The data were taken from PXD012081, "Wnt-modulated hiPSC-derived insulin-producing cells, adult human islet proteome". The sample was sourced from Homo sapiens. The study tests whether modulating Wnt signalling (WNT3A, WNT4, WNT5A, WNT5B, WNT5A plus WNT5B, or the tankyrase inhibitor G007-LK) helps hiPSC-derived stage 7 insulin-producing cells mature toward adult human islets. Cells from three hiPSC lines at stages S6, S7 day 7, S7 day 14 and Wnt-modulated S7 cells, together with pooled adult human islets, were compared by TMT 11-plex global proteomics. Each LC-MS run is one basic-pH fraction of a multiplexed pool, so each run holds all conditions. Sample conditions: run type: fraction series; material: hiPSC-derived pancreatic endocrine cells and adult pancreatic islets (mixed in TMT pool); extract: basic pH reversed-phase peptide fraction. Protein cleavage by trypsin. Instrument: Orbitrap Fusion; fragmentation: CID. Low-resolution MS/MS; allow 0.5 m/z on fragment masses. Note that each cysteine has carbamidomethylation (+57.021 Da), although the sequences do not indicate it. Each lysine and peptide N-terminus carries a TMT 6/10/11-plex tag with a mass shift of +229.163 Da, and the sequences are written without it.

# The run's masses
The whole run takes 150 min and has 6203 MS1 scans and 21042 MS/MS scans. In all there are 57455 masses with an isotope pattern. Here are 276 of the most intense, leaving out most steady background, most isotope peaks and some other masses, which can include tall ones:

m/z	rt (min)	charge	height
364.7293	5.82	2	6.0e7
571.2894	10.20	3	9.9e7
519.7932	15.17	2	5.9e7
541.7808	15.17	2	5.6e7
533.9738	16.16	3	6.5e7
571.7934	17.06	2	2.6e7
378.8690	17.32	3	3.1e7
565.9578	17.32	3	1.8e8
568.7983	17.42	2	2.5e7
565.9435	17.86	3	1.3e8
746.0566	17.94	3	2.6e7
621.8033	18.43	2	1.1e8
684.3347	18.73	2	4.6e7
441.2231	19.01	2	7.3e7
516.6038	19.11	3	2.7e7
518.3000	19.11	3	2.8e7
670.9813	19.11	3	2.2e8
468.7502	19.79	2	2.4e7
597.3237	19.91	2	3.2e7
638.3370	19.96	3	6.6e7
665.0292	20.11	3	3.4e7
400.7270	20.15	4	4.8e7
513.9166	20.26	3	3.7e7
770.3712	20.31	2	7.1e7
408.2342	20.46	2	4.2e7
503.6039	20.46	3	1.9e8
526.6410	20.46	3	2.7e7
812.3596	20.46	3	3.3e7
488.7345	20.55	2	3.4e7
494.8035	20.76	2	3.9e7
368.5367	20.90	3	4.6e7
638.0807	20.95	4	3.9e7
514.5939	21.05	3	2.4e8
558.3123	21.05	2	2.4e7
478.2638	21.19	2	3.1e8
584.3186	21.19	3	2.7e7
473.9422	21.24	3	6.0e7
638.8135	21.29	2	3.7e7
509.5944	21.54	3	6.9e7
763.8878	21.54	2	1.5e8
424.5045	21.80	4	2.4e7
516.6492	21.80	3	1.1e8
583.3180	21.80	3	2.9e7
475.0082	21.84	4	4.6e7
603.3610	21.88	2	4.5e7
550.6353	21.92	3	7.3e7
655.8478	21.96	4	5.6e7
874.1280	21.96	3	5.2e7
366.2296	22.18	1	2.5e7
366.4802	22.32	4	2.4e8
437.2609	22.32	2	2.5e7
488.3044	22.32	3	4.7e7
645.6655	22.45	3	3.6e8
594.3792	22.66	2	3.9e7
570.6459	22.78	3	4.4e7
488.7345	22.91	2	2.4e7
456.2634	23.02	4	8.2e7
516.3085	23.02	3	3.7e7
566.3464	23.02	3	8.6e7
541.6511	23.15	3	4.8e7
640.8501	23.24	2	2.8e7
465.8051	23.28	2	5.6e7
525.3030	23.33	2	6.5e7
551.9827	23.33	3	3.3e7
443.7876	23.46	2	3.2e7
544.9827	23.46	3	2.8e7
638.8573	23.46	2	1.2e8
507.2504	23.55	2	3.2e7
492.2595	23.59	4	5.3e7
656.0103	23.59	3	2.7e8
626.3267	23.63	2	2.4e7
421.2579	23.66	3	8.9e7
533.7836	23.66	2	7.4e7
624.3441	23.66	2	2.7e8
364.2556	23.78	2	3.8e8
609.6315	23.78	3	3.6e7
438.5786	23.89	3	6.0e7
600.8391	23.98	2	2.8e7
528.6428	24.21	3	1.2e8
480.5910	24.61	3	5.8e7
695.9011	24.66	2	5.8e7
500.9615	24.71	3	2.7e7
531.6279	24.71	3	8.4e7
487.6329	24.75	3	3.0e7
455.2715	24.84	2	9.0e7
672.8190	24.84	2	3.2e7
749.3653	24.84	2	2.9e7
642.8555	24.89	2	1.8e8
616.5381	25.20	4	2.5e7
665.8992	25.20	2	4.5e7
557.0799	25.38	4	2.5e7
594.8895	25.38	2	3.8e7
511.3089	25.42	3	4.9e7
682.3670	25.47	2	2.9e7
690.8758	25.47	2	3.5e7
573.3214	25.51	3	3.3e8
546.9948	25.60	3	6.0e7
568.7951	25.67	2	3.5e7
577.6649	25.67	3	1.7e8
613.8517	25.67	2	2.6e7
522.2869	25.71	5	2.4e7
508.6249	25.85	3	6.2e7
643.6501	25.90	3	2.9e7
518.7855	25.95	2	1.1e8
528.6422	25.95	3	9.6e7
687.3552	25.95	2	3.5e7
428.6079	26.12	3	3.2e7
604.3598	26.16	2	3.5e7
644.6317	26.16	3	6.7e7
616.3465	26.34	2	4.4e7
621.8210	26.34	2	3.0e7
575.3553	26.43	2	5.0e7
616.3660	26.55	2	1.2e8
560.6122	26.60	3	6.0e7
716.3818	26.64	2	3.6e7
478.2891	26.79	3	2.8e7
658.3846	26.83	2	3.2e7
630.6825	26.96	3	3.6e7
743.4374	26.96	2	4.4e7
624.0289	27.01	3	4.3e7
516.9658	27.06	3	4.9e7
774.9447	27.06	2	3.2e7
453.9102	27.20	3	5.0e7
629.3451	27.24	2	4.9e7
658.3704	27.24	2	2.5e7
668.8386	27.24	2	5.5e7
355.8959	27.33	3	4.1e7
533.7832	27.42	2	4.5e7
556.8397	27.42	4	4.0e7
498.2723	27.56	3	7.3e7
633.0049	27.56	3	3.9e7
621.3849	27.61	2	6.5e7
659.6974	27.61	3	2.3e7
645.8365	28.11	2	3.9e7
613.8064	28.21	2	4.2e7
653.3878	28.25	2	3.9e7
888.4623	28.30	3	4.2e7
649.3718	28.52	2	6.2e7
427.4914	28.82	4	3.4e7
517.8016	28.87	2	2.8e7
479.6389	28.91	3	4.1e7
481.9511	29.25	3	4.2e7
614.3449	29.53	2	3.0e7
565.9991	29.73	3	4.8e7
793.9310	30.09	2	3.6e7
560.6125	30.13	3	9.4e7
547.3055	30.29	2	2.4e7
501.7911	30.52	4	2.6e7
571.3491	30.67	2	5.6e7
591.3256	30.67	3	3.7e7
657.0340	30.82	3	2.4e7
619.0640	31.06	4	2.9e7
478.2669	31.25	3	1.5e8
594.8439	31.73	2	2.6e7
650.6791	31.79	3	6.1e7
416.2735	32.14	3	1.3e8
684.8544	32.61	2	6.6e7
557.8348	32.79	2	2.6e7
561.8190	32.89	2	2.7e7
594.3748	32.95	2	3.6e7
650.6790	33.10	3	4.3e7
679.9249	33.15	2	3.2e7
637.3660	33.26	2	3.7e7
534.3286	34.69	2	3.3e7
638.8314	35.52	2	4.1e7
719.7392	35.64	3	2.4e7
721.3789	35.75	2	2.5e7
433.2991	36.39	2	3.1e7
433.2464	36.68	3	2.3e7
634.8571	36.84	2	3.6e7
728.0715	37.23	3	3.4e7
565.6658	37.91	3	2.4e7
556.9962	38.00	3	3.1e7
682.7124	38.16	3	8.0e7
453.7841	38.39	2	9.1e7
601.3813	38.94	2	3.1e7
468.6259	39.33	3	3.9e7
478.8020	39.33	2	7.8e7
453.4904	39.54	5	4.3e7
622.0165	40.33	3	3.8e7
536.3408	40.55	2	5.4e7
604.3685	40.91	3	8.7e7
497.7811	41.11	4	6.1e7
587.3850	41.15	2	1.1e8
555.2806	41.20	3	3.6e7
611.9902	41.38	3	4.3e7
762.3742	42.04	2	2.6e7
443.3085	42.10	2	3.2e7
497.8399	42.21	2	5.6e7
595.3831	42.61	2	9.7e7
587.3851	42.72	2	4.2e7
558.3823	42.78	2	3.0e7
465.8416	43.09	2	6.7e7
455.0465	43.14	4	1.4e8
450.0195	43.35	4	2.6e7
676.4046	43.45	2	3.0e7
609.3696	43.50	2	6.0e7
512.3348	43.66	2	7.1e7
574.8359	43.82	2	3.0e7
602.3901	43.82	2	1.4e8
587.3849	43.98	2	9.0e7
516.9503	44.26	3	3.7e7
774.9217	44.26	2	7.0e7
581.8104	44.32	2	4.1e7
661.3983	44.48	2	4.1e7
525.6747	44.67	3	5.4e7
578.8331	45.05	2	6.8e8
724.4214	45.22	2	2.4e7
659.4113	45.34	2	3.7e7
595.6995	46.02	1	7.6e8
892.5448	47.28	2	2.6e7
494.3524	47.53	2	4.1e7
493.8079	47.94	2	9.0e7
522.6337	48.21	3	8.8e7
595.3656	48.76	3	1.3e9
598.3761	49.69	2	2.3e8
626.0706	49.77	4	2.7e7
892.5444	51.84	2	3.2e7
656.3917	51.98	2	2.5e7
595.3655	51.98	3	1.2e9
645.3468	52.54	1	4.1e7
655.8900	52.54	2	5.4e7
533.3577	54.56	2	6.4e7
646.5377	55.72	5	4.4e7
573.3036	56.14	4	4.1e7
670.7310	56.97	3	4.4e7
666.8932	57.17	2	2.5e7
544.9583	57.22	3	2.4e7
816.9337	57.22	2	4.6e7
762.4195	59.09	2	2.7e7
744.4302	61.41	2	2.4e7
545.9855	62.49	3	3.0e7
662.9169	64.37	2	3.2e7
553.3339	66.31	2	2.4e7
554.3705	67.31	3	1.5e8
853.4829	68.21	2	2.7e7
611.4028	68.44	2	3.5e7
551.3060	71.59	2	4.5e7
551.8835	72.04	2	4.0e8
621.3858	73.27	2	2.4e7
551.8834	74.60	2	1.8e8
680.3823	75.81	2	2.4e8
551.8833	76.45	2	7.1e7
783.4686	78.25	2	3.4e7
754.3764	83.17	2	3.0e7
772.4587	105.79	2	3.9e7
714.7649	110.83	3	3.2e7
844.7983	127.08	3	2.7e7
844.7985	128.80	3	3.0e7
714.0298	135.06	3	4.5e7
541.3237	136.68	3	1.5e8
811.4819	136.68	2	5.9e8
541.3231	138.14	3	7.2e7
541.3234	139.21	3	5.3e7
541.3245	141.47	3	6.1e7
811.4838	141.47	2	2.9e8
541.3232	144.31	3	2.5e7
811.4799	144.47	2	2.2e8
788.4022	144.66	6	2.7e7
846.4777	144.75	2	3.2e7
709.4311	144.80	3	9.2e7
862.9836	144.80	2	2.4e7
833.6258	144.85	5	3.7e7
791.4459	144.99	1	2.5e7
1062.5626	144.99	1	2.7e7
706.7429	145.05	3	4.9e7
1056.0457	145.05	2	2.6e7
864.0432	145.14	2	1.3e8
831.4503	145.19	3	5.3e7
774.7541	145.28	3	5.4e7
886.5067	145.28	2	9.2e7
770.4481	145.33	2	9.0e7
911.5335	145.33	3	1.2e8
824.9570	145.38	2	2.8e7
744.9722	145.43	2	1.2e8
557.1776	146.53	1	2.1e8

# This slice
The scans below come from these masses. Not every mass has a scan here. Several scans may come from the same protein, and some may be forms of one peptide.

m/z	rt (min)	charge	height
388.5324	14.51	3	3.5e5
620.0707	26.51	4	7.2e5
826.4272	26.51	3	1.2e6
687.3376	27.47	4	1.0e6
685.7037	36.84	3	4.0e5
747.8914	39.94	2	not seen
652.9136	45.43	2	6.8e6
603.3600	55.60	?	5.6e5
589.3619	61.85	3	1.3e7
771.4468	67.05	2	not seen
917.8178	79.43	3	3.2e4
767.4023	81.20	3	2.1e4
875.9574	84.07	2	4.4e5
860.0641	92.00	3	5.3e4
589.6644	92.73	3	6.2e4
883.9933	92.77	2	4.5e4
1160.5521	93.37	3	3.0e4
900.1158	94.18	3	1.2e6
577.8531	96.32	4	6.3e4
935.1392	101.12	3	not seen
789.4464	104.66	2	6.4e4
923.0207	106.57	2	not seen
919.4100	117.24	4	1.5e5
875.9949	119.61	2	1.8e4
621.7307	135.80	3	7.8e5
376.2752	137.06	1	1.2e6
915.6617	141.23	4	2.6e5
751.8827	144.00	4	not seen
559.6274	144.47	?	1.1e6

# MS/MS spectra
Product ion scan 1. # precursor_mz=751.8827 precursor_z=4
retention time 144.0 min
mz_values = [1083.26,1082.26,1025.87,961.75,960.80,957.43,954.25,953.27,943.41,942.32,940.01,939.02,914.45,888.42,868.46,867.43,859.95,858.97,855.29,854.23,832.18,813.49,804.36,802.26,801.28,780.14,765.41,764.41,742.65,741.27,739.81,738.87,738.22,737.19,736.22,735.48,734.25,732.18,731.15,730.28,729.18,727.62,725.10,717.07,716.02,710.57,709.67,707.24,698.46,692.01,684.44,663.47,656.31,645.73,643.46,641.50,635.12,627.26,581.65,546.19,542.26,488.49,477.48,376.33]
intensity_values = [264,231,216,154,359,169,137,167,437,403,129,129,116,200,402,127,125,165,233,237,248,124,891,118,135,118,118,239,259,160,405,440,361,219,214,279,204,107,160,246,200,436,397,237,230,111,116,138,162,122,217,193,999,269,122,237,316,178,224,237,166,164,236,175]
Best candidate: SLYGGFVEWQMGEQ[+0.9840]ADGKDSIAR picked at isotope +1 (more likely than not, 80%) or SLYGGFVEWQMGEQADGKDSIAR picked at isotope +2 (less likely, 10%)
Either deamidation, or the instrument picked a heavier isotope.
Protein: Diphosphomevalonate decarboxylase (MVD, P53602)
Ion assignments (first sequence): y12²⁺ 738.87, y13²⁺ 804.36, y14²⁺ 868.46, b11²⁺ 764.41, b15²⁺ or y7-H2O 957.43

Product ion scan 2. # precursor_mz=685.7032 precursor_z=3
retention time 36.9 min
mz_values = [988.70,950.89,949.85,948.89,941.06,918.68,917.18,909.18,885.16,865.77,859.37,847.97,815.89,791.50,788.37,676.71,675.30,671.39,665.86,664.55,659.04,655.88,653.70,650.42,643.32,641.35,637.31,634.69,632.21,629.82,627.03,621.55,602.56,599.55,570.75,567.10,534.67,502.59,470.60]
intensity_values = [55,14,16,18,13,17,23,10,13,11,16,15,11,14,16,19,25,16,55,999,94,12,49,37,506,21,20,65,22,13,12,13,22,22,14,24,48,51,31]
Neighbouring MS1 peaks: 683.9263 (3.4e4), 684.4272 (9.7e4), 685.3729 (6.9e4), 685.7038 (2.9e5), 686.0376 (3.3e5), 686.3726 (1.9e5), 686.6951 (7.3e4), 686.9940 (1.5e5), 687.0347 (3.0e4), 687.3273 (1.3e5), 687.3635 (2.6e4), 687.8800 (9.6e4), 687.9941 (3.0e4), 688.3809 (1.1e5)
Best candidate: KM[+15.9949]M[+15.9949]ADEALGSGLVSR (highly likely, 90%)
Protein: Delta(3,5)-Delta(2,4)-dienoyl-CoA isomerase, mitochondrial (ECH1, Q13011)
Ion assignments: y7 675.30

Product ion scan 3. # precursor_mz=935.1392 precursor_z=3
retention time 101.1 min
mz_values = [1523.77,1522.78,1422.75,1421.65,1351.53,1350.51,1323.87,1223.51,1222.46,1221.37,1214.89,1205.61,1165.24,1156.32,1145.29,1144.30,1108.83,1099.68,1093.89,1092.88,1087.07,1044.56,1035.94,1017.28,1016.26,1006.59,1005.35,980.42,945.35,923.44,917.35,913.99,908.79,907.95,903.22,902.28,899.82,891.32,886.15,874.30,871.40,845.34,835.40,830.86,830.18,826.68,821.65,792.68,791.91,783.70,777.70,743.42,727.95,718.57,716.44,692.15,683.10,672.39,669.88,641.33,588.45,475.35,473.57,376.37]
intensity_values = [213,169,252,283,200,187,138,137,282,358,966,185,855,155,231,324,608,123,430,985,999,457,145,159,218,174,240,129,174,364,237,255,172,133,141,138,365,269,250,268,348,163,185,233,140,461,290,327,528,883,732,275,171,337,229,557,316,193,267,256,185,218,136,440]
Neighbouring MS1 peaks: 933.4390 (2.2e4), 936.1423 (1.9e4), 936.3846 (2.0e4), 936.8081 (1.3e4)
Best candidate: ELAEAMAAQHTAESECEQLVK (almost certain, 99%)
Protein: Nuclear mitotic apparatus protein 1 (NUMA1, Q14980)
Ion assignments: y1 376.37, y2 475.35, y3 588.45, y4 716.44, y5 845.34, y6 1005.35, y8 1221.37, y9 1350.51, y10 1421.65, y11 1522.78, y12²⁺ 830.86, b4 672.39, b5 743.42, b6 874.30, b7 945.35, b9 1144.30, b10²⁺ 641.33, b11²⁺ 692.15, b13²⁺ 791.91, b14²⁺ 835.40, b15²⁺ 899.82, b16²⁺ 980.42, b17²⁺ 1044.56, b18²⁺ 1108.83, b19²⁺ 1165.24, b20²⁺ 1214.89, b18-H2O²⁺ 1099.68, b20-H2O²⁺ 1205.61, b9 isotope 1145.29, y8 isotope 1222.46, y10 isotope 1422.75

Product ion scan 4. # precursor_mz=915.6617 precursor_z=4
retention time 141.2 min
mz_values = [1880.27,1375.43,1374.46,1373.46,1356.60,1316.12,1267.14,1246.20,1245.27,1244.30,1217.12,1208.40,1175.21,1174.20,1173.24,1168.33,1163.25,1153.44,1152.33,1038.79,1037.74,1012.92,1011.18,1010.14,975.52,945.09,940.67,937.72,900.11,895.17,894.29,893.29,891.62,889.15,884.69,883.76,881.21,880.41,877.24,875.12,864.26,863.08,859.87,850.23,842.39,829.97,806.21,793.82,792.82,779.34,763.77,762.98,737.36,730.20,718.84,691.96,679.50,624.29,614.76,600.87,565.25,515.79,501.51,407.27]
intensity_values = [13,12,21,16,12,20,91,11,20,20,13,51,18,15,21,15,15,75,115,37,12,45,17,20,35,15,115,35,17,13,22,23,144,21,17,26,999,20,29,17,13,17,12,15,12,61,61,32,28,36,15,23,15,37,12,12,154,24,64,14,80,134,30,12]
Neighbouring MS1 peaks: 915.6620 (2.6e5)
Best candidate: DCN[+0.9840]CLHVVEPMPVPGHDVEAYCLLCECR (more likely than not, 70%) or DCNCLHVVEPMPVPGHDVEAYCLLCECR picked at isotope +1 (less likely, 5%) or none of these (less likely, 25%)
Either deamidation, or the instrument picked a heavier isotope.
Protein: Proton-transporting V-type ATPase complex assembly regulator TMEM9 (TMEM9, Q9P0T7), if the peptide is right
Ion assignments (first sequence): y4 624.29, y19²⁺ 1152.33, b5 893.29, b6²⁺ 515.79, b7²⁺ 565.25, b8²⁺ 614.76, b9²⁺ 679.50, b19³⁺ 806.21, b20³⁺ 829.97, b22³⁺ 937.72, b24³⁺ 1012.92, y14²⁺ or b13²⁺ 891.62

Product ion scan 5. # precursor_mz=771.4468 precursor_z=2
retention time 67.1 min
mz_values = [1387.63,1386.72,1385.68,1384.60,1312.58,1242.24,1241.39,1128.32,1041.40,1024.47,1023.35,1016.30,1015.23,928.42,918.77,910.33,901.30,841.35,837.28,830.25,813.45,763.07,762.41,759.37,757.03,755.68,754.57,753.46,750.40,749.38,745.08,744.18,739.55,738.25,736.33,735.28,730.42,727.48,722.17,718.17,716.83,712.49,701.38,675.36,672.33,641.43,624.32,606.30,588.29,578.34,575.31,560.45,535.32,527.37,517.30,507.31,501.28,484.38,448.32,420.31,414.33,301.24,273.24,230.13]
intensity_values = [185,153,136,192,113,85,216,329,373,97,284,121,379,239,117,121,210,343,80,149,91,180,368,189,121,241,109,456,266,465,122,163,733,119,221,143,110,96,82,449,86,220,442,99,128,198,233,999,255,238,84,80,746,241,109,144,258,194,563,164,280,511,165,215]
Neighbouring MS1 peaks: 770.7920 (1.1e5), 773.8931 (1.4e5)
Best candidate: ALLNAESLPTQR (almost certain, 99%)
Protein: Exonuclease 3'-5' domain-containing protein 2 (EXD2, Q9NVH0)
Ion assignments: y4 501.28, y6 701.38, y7 830.25, y8 901.30, y9 1015.23, y10 1128.32, y11 1241.39, b1 301.24, b2 414.33, b3 527.37, b4 641.43, b5 712.49, b6 841.35, b7 928.42, b8 1041.40, b4-NH3 624.32, b7-H2O 910.33, a1 273.24, y7-NH3 or a6 813.45, prec-H2O²⁺ 762.41, y9 isotope 1016.30, y11 isotope 1242.24

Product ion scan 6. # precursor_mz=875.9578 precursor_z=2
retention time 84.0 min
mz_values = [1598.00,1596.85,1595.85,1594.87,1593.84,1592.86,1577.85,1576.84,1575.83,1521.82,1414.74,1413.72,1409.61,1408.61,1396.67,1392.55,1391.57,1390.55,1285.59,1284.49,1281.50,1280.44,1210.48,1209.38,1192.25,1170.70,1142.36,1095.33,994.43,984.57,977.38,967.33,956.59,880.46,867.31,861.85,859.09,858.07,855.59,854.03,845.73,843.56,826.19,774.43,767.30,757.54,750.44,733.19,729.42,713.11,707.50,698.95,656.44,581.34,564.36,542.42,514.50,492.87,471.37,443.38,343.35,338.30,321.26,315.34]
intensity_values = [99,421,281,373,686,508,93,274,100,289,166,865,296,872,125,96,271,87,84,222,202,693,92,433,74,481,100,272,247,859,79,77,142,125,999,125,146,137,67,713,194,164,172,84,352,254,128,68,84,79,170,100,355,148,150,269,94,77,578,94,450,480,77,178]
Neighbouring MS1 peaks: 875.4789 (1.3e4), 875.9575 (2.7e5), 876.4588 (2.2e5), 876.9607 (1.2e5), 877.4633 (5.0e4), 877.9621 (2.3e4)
Best candidate: LQANTNLWNEYR (almost certain, 99%)
Protein: EPM2A-interacting protein 1 (EPM2AIP1, Q7L775)
Ion assignments: y2 338.30, y4 581.34, y5 767.30, y6 880.46, y7 994.43, y8 1095.33, y9 1209.38, y10 1280.44, y11 1408.61, b1 343.35, b2 471.37, b3 542.42, b4 656.44, b5 757.54, b7 984.57, b8 1170.70, b9 1284.49, b10 1413.72, b11 1576.84, y2-NH3 321.26, y4-NH3 564.36, y5-NH3 750.44, y7-NH3 977.38, b10-NH3 1396.67, a1 315.34, a2 443.38, a3 514.50, a5 729.42, a6 843.56, a7 956.59, prec-H2O²⁺ 867.31, y9 isotope 1210.48, y10 isotope 1281.50, b9 isotope 1285.59, y11 isotope 1409.61, b10 isotope 1414.74, b11 isotope 1577.85

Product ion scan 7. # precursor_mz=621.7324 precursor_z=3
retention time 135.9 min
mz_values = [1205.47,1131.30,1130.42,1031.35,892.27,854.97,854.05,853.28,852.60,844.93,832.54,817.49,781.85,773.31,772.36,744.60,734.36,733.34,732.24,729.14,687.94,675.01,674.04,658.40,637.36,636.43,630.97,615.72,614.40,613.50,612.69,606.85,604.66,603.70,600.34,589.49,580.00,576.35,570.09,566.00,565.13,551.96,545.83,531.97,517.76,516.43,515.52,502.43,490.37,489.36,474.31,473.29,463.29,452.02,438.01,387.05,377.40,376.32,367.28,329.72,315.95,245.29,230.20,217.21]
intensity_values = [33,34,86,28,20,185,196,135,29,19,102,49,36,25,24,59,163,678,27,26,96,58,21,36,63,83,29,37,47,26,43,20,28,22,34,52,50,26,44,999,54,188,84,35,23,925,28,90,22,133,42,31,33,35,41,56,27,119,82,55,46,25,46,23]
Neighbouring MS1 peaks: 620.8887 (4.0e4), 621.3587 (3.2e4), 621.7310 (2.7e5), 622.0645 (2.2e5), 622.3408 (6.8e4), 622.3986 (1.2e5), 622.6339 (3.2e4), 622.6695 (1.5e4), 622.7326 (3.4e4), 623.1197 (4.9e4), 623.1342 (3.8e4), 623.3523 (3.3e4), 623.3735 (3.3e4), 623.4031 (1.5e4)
Best candidate: AKPFEVPFLK (highly likely, 90%)
Protein: ADP-sugar pyrophosphatase (NUDT5, Q9UKK9)
Ion assignments: y1 376.32, y2 489.36, y2²⁺ 245.29, y3 636.43, y4 733.34, y4²⁺ 367.28, y5 832.54, b2 658.40, b2²⁺ 329.72, b5²⁺ 516.43, b6²⁺ 566.00, b7²⁺ 614.40, b8²⁺ 687.94, b9²⁺ 744.60, y7-H2O²⁺ 545.83, y1 isotope 377.40, y2 isotope 490.37, y4 isotope 734.36

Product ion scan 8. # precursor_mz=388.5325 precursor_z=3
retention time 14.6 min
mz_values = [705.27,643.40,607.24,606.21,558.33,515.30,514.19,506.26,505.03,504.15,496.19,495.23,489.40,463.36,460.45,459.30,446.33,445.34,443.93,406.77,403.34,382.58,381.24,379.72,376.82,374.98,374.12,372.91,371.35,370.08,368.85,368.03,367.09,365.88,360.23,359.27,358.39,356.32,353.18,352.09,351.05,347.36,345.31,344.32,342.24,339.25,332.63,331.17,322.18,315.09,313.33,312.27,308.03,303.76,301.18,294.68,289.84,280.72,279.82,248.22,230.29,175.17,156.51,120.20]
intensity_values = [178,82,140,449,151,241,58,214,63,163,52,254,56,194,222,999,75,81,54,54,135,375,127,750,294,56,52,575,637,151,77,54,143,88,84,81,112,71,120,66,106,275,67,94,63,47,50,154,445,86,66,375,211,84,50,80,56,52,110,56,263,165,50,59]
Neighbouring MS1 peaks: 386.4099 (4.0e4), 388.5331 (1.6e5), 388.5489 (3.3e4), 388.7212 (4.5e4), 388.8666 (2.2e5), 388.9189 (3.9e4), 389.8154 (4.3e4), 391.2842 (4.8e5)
Best candidate: ESCVFHR (almost certain, 99%)
Protein: Carboxy-terminal domain RNA polymerase II polypeptide A small phosphatase 1 (CTDSP1, Q9GZU7) (or a close relative)
Ion assignments: y1 175.17, y2 312.27, y3 459.30, y3²⁺ 230.29, y4 558.33, y4²⁺ 279.82, y6²⁺ 403.34, b3 606.21, b4 705.27, b4²⁺ 353.18, b6²⁺ 495.23, b4-H2O²⁺ 344.32, a1 331.17, prec-H2O³⁺ 382.58, imm. F 120.20, y3 isotope 460.45, b3 isotope 607.24

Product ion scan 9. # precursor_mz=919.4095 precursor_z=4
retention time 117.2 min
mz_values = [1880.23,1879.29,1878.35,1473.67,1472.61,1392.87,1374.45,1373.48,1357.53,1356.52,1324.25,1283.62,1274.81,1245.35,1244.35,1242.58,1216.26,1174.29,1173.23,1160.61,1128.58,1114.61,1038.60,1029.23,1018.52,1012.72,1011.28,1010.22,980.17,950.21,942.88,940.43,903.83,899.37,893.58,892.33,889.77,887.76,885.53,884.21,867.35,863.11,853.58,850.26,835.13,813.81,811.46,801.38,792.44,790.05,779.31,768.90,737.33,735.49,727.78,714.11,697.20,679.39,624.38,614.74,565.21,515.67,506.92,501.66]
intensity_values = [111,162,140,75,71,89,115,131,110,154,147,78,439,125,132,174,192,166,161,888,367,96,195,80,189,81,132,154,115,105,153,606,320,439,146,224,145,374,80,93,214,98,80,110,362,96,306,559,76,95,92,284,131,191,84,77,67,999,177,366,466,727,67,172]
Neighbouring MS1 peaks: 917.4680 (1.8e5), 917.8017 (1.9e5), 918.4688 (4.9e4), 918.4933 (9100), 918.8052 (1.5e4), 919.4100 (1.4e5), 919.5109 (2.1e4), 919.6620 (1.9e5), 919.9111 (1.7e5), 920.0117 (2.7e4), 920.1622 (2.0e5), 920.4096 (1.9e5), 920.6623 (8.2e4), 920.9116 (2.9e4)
Best candidate: DCNCLHVVEPM[+15.9949]PVPGHDVEAYCLLCECR (almost certain, 99%)
Protein: Proton-transporting V-type ATPase complex assembly regulator TMEM9 (TMEM9, Q9P0T7)
Ion assignments: y4 624.38, y5 737.33, y6 850.26, y9 1244.35, y10 1373.48, y11 1472.61, y13²⁺ 863.11, b4 779.31, b5 892.33, b6²⁺ 515.67, b7 1128.58, b7²⁺ 565.21, b8²⁺ 614.74, b13²⁺ 899.37, b19²⁺ 1216.26, b19³⁺ 811.46, b20³⁺ 835.13, b26³⁺ 1114.61, b20-H2O²⁺ 1242.58, y17-H2O²⁺ or b6 1029.23, b9 or y10-NH3 1356.52, y9 isotope 1245.35, y10 isotope 1374.45, y11 isotope 1473.67

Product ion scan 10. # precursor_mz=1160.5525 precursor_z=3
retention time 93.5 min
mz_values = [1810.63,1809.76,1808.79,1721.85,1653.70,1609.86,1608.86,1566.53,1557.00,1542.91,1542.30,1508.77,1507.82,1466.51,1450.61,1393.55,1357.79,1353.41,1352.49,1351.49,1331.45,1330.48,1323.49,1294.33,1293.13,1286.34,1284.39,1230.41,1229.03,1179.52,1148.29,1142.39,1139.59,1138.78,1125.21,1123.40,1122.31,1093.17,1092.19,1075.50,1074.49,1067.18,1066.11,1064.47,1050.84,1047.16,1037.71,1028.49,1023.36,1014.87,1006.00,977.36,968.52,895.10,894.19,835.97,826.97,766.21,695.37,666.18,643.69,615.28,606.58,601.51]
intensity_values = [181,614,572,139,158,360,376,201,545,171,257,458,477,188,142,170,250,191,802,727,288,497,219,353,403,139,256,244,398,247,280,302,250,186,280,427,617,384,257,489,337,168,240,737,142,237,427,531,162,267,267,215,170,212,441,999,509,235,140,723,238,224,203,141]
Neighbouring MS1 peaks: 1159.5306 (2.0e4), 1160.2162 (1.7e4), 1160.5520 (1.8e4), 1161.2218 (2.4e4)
Best candidate: SASACSTPTHTPQDSLTGVGGDVQEAFAQSSR picked at isotope +1 (highly likely, 90%)
Protein: Dystrobrevin alpha (DTNA, Q9Y4J8)
Ion assignments: y6 695.37, y7 766.21, y9 1023.36, y10 1122.31, y13 1351.49, y14 1450.61, y15 1507.82, y17 1721.85, y18 1808.79, y21²⁺ 1075.50, y22²⁺ 1125.21, y25²⁺ 1293.13, b7 894.19, b10²⁺ 615.28, b11 1330.48, b11²⁺ 666.18, b14²⁺ 835.97, b18²⁺ 1014.87, b19²⁺ 1064.47, b20²⁺ 1093.17, b22²⁺ 1179.52, b23²⁺ 1229.03, b27²⁺ 1466.51, y21-H2O²⁺ 1066.11, b14-NH3 1653.70, b17-H2O²⁺ 977.36, b18-H2O²⁺ 1006.00, y16 or b30²⁺ 1608.86, b7 isotope 895.10, y10 isotope 1123.40, b11 isotope 1331.45, y15 isotope 1508.77, y18 isotope 1809.76

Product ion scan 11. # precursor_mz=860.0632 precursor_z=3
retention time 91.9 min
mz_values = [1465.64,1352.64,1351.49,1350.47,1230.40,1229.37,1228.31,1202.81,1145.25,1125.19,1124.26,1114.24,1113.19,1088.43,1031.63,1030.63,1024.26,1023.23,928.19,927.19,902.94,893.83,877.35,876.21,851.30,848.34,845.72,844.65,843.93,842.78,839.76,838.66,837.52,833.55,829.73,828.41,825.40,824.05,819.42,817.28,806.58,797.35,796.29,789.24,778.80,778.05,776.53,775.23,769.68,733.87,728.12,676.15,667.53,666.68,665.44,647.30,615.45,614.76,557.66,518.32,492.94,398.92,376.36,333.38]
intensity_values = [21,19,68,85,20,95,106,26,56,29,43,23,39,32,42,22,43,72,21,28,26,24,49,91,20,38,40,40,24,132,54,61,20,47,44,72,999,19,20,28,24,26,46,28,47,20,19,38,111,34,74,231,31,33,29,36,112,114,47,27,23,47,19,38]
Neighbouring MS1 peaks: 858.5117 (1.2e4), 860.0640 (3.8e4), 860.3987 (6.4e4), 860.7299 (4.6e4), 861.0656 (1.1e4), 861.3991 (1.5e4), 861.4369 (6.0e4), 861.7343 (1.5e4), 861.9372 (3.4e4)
Best candidate: HLANMMGEDPETFTQEDIDR (almost certain, 99%)
Protein: Small ribosomal subunit protein uS9m (MRPS9, P82933)
Ion assignments: y6 775.23, y7 876.21, y8 1023.23, y9 1124.26, y11 1350.47, y11²⁺ 676.15, b5 796.29, b6 927.19, b9 1228.31, b9²⁺ 614.76, b17²⁺ 1088.43, b13-H2O²⁺ 842.78, b12-NH3²⁺ or b12-H2O²⁺ 769.68, b5 isotope 797.35, y7 isotope 877.35, b6 isotope 928.19, y8 isotope 1024.26, y9 isotope 1125.19, b9 isotope 1229.37, y11 isotope 1351.49

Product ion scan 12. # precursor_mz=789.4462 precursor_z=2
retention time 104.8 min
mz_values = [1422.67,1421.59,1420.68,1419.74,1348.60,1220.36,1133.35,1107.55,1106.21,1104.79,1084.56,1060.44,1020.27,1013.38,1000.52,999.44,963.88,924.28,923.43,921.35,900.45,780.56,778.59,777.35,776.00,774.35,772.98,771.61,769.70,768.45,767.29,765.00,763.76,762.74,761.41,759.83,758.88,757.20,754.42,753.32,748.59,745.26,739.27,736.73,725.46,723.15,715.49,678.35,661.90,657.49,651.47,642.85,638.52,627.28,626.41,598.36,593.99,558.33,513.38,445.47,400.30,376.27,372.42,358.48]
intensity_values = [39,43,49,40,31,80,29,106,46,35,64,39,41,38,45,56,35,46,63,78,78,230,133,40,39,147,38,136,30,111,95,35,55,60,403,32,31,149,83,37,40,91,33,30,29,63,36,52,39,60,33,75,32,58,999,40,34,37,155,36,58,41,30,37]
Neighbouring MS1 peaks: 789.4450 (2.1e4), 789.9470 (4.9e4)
Best candidate: QSLVNELAFTAR (almost certain, 99%)
Protein: Delta(3,5)-Delta(2,4)-dienoyl-CoA isomerase, mitochondrial (ECH1, Q13011)
Ion assignments: y6 678.35, y8 921.35, y11 1220.36, b3 558.33, b4 657.49, b5 771.61, b6 900.45, b8 1084.56, b5-H2O 753.32, b5-NH3 754.42, prec-H2O²⁺ 780.56

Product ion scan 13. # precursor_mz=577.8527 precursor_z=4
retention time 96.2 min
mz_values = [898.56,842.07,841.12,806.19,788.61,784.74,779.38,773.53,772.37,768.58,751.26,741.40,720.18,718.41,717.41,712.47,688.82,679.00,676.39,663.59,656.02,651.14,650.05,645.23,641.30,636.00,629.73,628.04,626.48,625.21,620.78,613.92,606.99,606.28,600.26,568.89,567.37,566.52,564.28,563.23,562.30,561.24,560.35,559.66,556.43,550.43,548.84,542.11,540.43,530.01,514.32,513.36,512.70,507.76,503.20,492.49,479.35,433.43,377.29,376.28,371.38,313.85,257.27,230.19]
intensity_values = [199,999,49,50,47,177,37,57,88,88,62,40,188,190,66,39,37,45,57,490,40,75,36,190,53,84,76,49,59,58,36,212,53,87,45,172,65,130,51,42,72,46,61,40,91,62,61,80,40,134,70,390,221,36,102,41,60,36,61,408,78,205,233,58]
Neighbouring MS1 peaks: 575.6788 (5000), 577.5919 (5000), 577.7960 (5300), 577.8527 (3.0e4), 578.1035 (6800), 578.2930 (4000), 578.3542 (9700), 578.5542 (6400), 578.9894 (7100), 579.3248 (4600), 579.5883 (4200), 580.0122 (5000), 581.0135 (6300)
Best candidate: LKQETPAVLEDLHK (almost certain, 99%)
Protein: Polyamine-transporting ATPase 13A3 (ATP13A3, Q9H7F0)
Ion assignments: y1 376.28, y2 513.36, y2²⁺ 257.27, y3 626.48, y3²⁺ 313.85, y4 741.40, y7²⁺ 542.11, y10²⁺ 676.39, b5²⁺ 530.01, b7²⁺ 613.92, b8²⁺ 663.59, b9²⁺ 720.18, b10²⁺ 784.74, b11²⁺ 842.07, b12²⁺ 898.56, b13³⁺ 645.23, y1 isotope 377.29, y2 isotope 514.32

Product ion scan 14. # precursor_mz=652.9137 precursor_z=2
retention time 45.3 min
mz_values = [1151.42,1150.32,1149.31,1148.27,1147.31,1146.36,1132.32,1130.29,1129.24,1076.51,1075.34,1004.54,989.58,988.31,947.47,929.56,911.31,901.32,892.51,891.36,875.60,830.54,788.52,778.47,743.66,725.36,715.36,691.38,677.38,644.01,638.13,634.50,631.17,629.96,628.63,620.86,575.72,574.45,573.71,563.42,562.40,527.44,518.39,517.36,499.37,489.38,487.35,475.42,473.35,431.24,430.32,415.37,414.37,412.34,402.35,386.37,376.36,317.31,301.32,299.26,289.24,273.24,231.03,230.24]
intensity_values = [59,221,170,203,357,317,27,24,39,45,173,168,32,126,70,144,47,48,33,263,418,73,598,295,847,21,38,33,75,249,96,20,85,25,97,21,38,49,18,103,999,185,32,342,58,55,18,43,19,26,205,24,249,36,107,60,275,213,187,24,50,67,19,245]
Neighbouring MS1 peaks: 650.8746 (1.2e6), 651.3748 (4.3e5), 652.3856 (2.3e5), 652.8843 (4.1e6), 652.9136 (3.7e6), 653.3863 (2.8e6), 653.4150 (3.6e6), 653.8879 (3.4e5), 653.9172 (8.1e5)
Best candidate: AIITDSVK (almost certain, 99%)
Protein: Importin-9 (IPO9, Q96P70)
Ion assignments: y1 376.36, y2 475.42, y3 562.40, y4 677.38, y5 778.47, y7 1004.54, b1 301.32, b2 414.37, b3 527.44, b5 743.66, b6 830.54, b7 929.56, a1 273.24, a2 386.37, a3 499.37, prec-H2O²⁺ 644.01, b2 isotope 415.37, y3 isotope 563.42

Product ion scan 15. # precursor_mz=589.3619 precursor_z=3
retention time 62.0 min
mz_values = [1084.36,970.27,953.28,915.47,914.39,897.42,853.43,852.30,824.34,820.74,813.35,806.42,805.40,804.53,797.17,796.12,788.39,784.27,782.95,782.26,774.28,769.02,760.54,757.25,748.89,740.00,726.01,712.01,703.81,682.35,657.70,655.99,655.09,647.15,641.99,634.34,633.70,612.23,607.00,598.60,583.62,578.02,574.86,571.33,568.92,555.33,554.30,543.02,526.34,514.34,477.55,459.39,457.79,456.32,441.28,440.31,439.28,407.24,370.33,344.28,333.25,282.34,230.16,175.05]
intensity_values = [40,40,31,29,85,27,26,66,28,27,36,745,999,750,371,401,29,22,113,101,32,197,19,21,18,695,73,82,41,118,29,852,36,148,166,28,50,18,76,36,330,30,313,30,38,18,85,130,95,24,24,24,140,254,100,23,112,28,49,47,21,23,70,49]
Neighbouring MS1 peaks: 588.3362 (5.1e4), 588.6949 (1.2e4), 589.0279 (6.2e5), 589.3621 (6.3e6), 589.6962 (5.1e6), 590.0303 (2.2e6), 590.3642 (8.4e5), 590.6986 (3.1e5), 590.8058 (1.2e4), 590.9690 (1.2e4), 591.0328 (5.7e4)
Best candidate: RPAQGKRQNPR (highly likely, 90%)
Protein: Glutamine and serine-rich protein 1 (QSER1, Q2KHR3)
Ion assignments: y1 175.05, y7²⁺ 543.02, y8²⁺ 607.00, b3 554.30, b4 682.35, b5²⁺ 370.33, a3 526.34, prec-H2O³⁺ 583.62, b3 isotope 555.33

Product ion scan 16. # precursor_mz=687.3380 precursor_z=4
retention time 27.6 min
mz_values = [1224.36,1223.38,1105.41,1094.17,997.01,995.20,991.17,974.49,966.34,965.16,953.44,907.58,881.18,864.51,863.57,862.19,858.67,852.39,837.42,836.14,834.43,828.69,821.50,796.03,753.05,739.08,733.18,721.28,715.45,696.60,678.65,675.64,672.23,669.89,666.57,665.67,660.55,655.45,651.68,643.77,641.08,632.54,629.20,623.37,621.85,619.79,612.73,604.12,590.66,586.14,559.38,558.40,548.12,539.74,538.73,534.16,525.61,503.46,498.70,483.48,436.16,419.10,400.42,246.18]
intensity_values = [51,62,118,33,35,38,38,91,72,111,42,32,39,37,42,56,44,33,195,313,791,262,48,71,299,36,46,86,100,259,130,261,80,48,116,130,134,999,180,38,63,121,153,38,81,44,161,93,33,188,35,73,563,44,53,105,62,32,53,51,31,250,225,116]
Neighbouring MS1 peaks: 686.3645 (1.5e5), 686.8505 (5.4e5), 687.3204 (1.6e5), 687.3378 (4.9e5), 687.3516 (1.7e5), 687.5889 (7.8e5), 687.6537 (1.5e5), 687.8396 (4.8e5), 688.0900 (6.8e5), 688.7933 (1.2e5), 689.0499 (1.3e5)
Best candidate: KPDAYTEQLHNEEENEDAR (almost certain, 99%)
Protein: Proton-transporting V-type ATPase complex assembly regulator TMEM9 (TMEM9, Q9P0T7)
Ion assignments: y2 246.18, y5 604.12, y7 862.19, y9 1105.41, y10²⁺ 621.85, y11²⁺ 678.65, y16²⁺ 974.49, b3²⁺ 400.42, b7²⁺ 632.54, b8²⁺ 696.60, b9²⁺ 753.05, b10²⁺ 821.50, b10³⁺ 548.12, b12³⁺ 629.20, b13³⁺ 672.23, b17³⁺ 834.43, y10-H2O²⁺ 612.73, b11³⁺ or y5-H2O 586.14, y6-H2O or b14³⁺ 715.45

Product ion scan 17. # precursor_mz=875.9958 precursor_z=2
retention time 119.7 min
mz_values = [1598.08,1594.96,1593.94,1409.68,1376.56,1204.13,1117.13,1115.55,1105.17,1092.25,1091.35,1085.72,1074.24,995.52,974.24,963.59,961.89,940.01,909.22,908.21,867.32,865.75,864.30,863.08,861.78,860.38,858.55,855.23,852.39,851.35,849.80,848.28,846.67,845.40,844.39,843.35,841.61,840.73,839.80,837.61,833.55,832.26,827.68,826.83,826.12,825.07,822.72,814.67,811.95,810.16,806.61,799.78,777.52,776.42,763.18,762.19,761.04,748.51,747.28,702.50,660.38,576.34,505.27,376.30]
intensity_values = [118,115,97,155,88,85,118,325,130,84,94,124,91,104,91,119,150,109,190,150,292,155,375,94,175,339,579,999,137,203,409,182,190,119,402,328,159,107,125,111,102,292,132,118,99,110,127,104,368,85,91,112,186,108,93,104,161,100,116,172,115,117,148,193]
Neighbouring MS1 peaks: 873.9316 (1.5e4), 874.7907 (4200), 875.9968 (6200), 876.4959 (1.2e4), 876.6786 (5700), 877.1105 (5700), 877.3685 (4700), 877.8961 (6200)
Best candidate: IGMETFPAVAEK (highly likely, 90%)
Protein: Telomerase-binding protein EST1A (SMG6, Q86US8)
Ion assignments: y1 376.30, y2 505.27, y3 576.34, y6 843.35, y8 1091.35, b4 660.38, b5 761.04, b6 908.21

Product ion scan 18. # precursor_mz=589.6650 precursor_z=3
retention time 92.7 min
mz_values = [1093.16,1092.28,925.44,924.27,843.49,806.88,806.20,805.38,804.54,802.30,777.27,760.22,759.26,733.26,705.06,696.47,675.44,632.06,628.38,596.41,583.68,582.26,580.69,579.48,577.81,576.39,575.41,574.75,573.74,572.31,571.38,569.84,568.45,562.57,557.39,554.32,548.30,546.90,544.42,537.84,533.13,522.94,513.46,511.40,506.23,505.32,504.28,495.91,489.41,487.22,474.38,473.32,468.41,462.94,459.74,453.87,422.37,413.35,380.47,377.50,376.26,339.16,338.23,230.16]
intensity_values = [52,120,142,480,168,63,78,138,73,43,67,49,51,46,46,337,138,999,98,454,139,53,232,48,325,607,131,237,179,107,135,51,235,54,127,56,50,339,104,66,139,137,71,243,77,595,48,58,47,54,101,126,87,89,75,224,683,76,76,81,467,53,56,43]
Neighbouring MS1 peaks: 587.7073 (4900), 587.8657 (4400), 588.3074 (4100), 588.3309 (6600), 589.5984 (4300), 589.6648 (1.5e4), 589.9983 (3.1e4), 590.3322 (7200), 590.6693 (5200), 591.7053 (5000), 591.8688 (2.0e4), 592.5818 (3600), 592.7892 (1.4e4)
Compared with scan 17, this peptide measures about 16.00 Da heavier. The peaks in common include that scan's y1, y2, y3 and y6. Moved by the same mass: that scan's b5 to 777.27.
Best candidate: IGM[+15.9949]ETFPAVAEK (almost certain, 99%)
Protein: Telomerase-binding protein EST1A (SMG6, Q86US8)
Ion assignments: y1 376.26, y2 505.32, y3 576.39, y4 675.44, y4²⁺ 338.23, y6 843.49, y6²⁺ 422.37, y7²⁺ 495.91, b5 777.27, b6²⁺ 462.94, b7²⁺ 511.40, b9²⁺ 596.41, b10²⁺ 632.06, b11²⁺ 696.47, y6-H2O²⁺ 413.35, b6-H2O²⁺ 453.87, prec-H2O³⁺ 583.68, y2 isotope 506.23

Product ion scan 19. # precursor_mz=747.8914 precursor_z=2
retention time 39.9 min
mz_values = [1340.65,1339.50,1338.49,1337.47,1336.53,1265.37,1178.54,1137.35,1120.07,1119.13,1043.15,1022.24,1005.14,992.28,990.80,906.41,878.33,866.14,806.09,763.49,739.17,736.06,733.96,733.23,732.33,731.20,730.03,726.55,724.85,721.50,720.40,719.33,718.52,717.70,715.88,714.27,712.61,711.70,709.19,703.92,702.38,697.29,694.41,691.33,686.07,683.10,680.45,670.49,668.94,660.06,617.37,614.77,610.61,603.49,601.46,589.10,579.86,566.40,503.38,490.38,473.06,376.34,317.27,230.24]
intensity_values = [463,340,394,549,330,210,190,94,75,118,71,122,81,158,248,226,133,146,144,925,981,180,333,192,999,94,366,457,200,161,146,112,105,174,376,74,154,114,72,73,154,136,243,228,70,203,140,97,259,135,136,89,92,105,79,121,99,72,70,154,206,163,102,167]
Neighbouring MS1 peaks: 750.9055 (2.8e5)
Best candidate: SWNDCLNK (almost certain, 99%)
Protein: FACT complex subunit SPT16 (SUPT16H, Q9Y5B9)
Ion assignments: y1 376.34, y2 490.38, y3 603.49, y4 763.49, y5 878.33, y6 992.28, y7 1178.54, b1 317.27, b2 503.38, b3 617.37, b4 732.33, b4-H2O 714.27, prec-H2O²⁺ 739.17, b4 isotope 733.23

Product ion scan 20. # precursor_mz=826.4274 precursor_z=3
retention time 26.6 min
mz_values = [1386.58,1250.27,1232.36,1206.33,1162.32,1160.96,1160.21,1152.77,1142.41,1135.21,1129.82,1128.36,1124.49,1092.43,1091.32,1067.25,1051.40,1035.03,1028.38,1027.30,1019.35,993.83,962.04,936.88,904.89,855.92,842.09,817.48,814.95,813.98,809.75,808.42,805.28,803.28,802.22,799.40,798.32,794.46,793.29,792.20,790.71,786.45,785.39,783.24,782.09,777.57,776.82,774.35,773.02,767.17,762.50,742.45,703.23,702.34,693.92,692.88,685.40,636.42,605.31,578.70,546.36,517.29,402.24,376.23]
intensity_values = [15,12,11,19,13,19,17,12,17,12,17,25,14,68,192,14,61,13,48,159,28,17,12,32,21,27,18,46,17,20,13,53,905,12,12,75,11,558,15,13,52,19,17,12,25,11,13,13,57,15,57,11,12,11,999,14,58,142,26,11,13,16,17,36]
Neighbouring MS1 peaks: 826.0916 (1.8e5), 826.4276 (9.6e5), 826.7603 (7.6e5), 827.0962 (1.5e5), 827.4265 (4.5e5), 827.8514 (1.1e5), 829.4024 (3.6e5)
Best candidate: NTCPPKDDPQVM[+15.9949]EDK (almost certain, 99%)
Protein: Proline-rich protein 3 (PRR3, P79522)
Ion assignments: y1 376.23, y7 1091.32, y12²⁺ 936.88, b3 605.31, b5 799.40, b7²⁺ 636.42, b8²⁺ 693.92, b11²⁺ 855.92, b14²⁺ 1051.40, y7 isotope 1092.43

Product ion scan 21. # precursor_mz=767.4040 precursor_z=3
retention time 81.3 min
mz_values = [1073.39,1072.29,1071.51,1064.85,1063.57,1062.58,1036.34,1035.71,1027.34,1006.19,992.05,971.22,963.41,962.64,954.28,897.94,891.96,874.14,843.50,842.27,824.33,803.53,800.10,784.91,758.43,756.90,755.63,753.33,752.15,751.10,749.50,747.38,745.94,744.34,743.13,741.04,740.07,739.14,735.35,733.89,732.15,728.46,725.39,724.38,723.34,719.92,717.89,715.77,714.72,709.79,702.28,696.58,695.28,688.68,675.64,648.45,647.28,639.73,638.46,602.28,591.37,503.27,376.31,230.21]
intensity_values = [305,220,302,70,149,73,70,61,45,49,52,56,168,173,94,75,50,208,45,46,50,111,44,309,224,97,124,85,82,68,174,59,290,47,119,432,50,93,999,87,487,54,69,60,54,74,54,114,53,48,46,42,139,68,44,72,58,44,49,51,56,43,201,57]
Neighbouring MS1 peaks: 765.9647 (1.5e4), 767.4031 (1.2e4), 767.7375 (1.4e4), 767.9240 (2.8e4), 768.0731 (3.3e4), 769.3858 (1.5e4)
Best candidate: SWNDCLNKEGFDK (almost certain, 99%)
Protein: FACT complex subunit SPT16 (SUPT16H, Q9Y5B9)
Ion assignments: y1 376.31, y3 638.46, y4 695.28, y5 824.33, y6²⁺ 591.37, y7²⁺ 648.45, y9²⁺ 784.91, y10²⁺ 842.27, b4 732.15, b8²⁺ 739.14, b9²⁺ 803.53, b12²⁺ 962.64, b5-H2O 874.14, b12-H2O²⁺ or b12-NH3²⁺ 954.28

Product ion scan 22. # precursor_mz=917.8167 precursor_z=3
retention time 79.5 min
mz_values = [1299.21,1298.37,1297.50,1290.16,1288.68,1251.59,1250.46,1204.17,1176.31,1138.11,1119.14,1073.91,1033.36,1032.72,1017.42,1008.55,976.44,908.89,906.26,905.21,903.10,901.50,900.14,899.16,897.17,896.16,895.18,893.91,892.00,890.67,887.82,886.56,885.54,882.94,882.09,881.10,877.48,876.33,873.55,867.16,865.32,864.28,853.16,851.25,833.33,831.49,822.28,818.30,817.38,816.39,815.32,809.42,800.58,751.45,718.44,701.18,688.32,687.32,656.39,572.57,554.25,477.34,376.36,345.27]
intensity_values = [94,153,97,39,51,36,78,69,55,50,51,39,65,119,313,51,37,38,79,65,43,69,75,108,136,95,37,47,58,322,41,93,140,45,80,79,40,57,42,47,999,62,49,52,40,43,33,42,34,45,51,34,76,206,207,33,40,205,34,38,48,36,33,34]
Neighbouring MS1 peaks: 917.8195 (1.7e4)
Best candidate: unidentified

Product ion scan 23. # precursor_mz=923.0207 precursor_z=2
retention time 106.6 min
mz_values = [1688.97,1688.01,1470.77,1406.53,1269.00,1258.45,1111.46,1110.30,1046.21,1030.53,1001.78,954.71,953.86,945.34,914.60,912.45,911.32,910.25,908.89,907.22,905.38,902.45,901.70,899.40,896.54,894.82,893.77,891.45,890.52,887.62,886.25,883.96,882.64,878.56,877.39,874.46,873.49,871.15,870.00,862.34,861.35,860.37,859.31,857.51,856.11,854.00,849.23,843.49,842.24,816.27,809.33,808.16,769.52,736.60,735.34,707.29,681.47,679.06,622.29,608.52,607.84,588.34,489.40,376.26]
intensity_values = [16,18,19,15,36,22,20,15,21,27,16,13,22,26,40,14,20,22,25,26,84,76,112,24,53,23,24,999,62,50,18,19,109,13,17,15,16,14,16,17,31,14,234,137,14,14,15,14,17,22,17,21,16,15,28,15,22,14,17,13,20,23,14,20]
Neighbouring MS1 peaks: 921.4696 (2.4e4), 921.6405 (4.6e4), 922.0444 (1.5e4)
Best candidate: TQYIFNNM[+15.9949]VLK (highly likely, 90%)
Protein: Alpha-mannosidase 2 (MAN2A1, Q16706)
Ion assignments: y3 588.34, b5 882.64

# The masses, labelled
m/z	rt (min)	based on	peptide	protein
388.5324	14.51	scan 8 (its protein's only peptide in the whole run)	ESCVFHR	CTDSP1 (or a close relative) (rests on one peptide)
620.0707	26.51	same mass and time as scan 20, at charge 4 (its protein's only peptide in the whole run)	NTCPPKDDPQVM[+15.9949]EDK	PRR3 (rests on one peptide)
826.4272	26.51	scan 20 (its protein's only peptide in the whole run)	NTCPPKDDPQVM[+15.9949]EDK	PRR3 (rests on one peptide)
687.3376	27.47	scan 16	KPDAYTEQLHNEEENEDAR	TMEM9
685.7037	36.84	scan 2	KM[+15.9949]M[+15.9949]ADEALGSGLVSR	ECH1
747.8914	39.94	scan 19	SWNDCLNK	SUPT16H
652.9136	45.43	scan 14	AIITDSVK	IPO9
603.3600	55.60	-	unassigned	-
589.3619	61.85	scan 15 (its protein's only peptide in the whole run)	RPAQGKRQNPR	QSER1 (rests on one peptide)
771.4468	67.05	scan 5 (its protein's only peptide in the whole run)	ALLNAESLPTQR	EXD2 (rests on one peptide)
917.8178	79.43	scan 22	unassigned	-
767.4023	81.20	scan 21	SWNDCLNKEGFDK	SUPT16H
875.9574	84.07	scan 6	LQANTNLWNEYR	EPM2AIP1
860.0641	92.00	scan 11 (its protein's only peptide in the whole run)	HLANMMGEDPETFTQEDIDR	MRPS9 (rests on one peptide)
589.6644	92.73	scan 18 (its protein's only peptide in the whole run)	IGM[+15.9949]ETFPAVAEK	SMG6 (rests on one peptide)
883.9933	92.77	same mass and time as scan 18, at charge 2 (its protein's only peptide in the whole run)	IGM[+15.9949]ETFPAVAEK	SMG6 (rests on one peptide)
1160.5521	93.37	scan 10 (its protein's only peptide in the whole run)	SASACSTPTHTPQDSLTGVGGDVQEAFAQSSR picked at isotope +1	DTNA (rests on one peptide)
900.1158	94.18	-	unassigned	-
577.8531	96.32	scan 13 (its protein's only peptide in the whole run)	LKQETPAVLEDLHK	ATP13A3 (rests on one peptide)
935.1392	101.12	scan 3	ELAEAMAAQHTAESECEQLVK	NUMA1
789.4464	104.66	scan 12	QSLVNELAFTAR	ECH1
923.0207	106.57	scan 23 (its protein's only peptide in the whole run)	TQYIFNNM[+15.9949]VLK	MAN2A1 (rests on one peptide)
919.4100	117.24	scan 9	DCNCLHVVEPM[+15.9949]PVPGHDVEAYCLLCECR	TMEM9
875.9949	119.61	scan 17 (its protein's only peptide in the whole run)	IGMETFPAVAEK	SMG6 (rests on one peptide)
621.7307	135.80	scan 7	AKPFEVPFLK	NUDT5
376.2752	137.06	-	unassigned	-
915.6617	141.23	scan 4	DCN[+0.9840]CLHVVEPMPVPGHDVEAYCLLCECR (uncertain)	TMEM9, if the peptide is right
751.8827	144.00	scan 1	SLYGGFVEWQMGEQ[+0.9840]ADGKDSIAR picked at isotope +1 (uncertain)	MVD
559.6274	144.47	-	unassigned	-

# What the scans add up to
- Scans 2 and 12: 2 peptides of Delta(3,5)-Delta(2,4)-dienoyl-CoA isomerase, mitochondrial (ECH1, Q13011). These scans cover residues 219-245 of its 328 residues.
- Scans 9 and 16: 2 peptides of Proton-transporting V-type ATPase complex assembly regulator TMEM9 (TMEM9, Q9P0T7). These scans cover residues 52-79 and 118-136 of its 183 residues. Scan 4 may belong here too.
- Scans 19 and 21: 2 peptides of FACT complex subunit SPT16 (SUPT16H, Q9Y5B9). These scans cover residues 149-161 of its 1047 residues.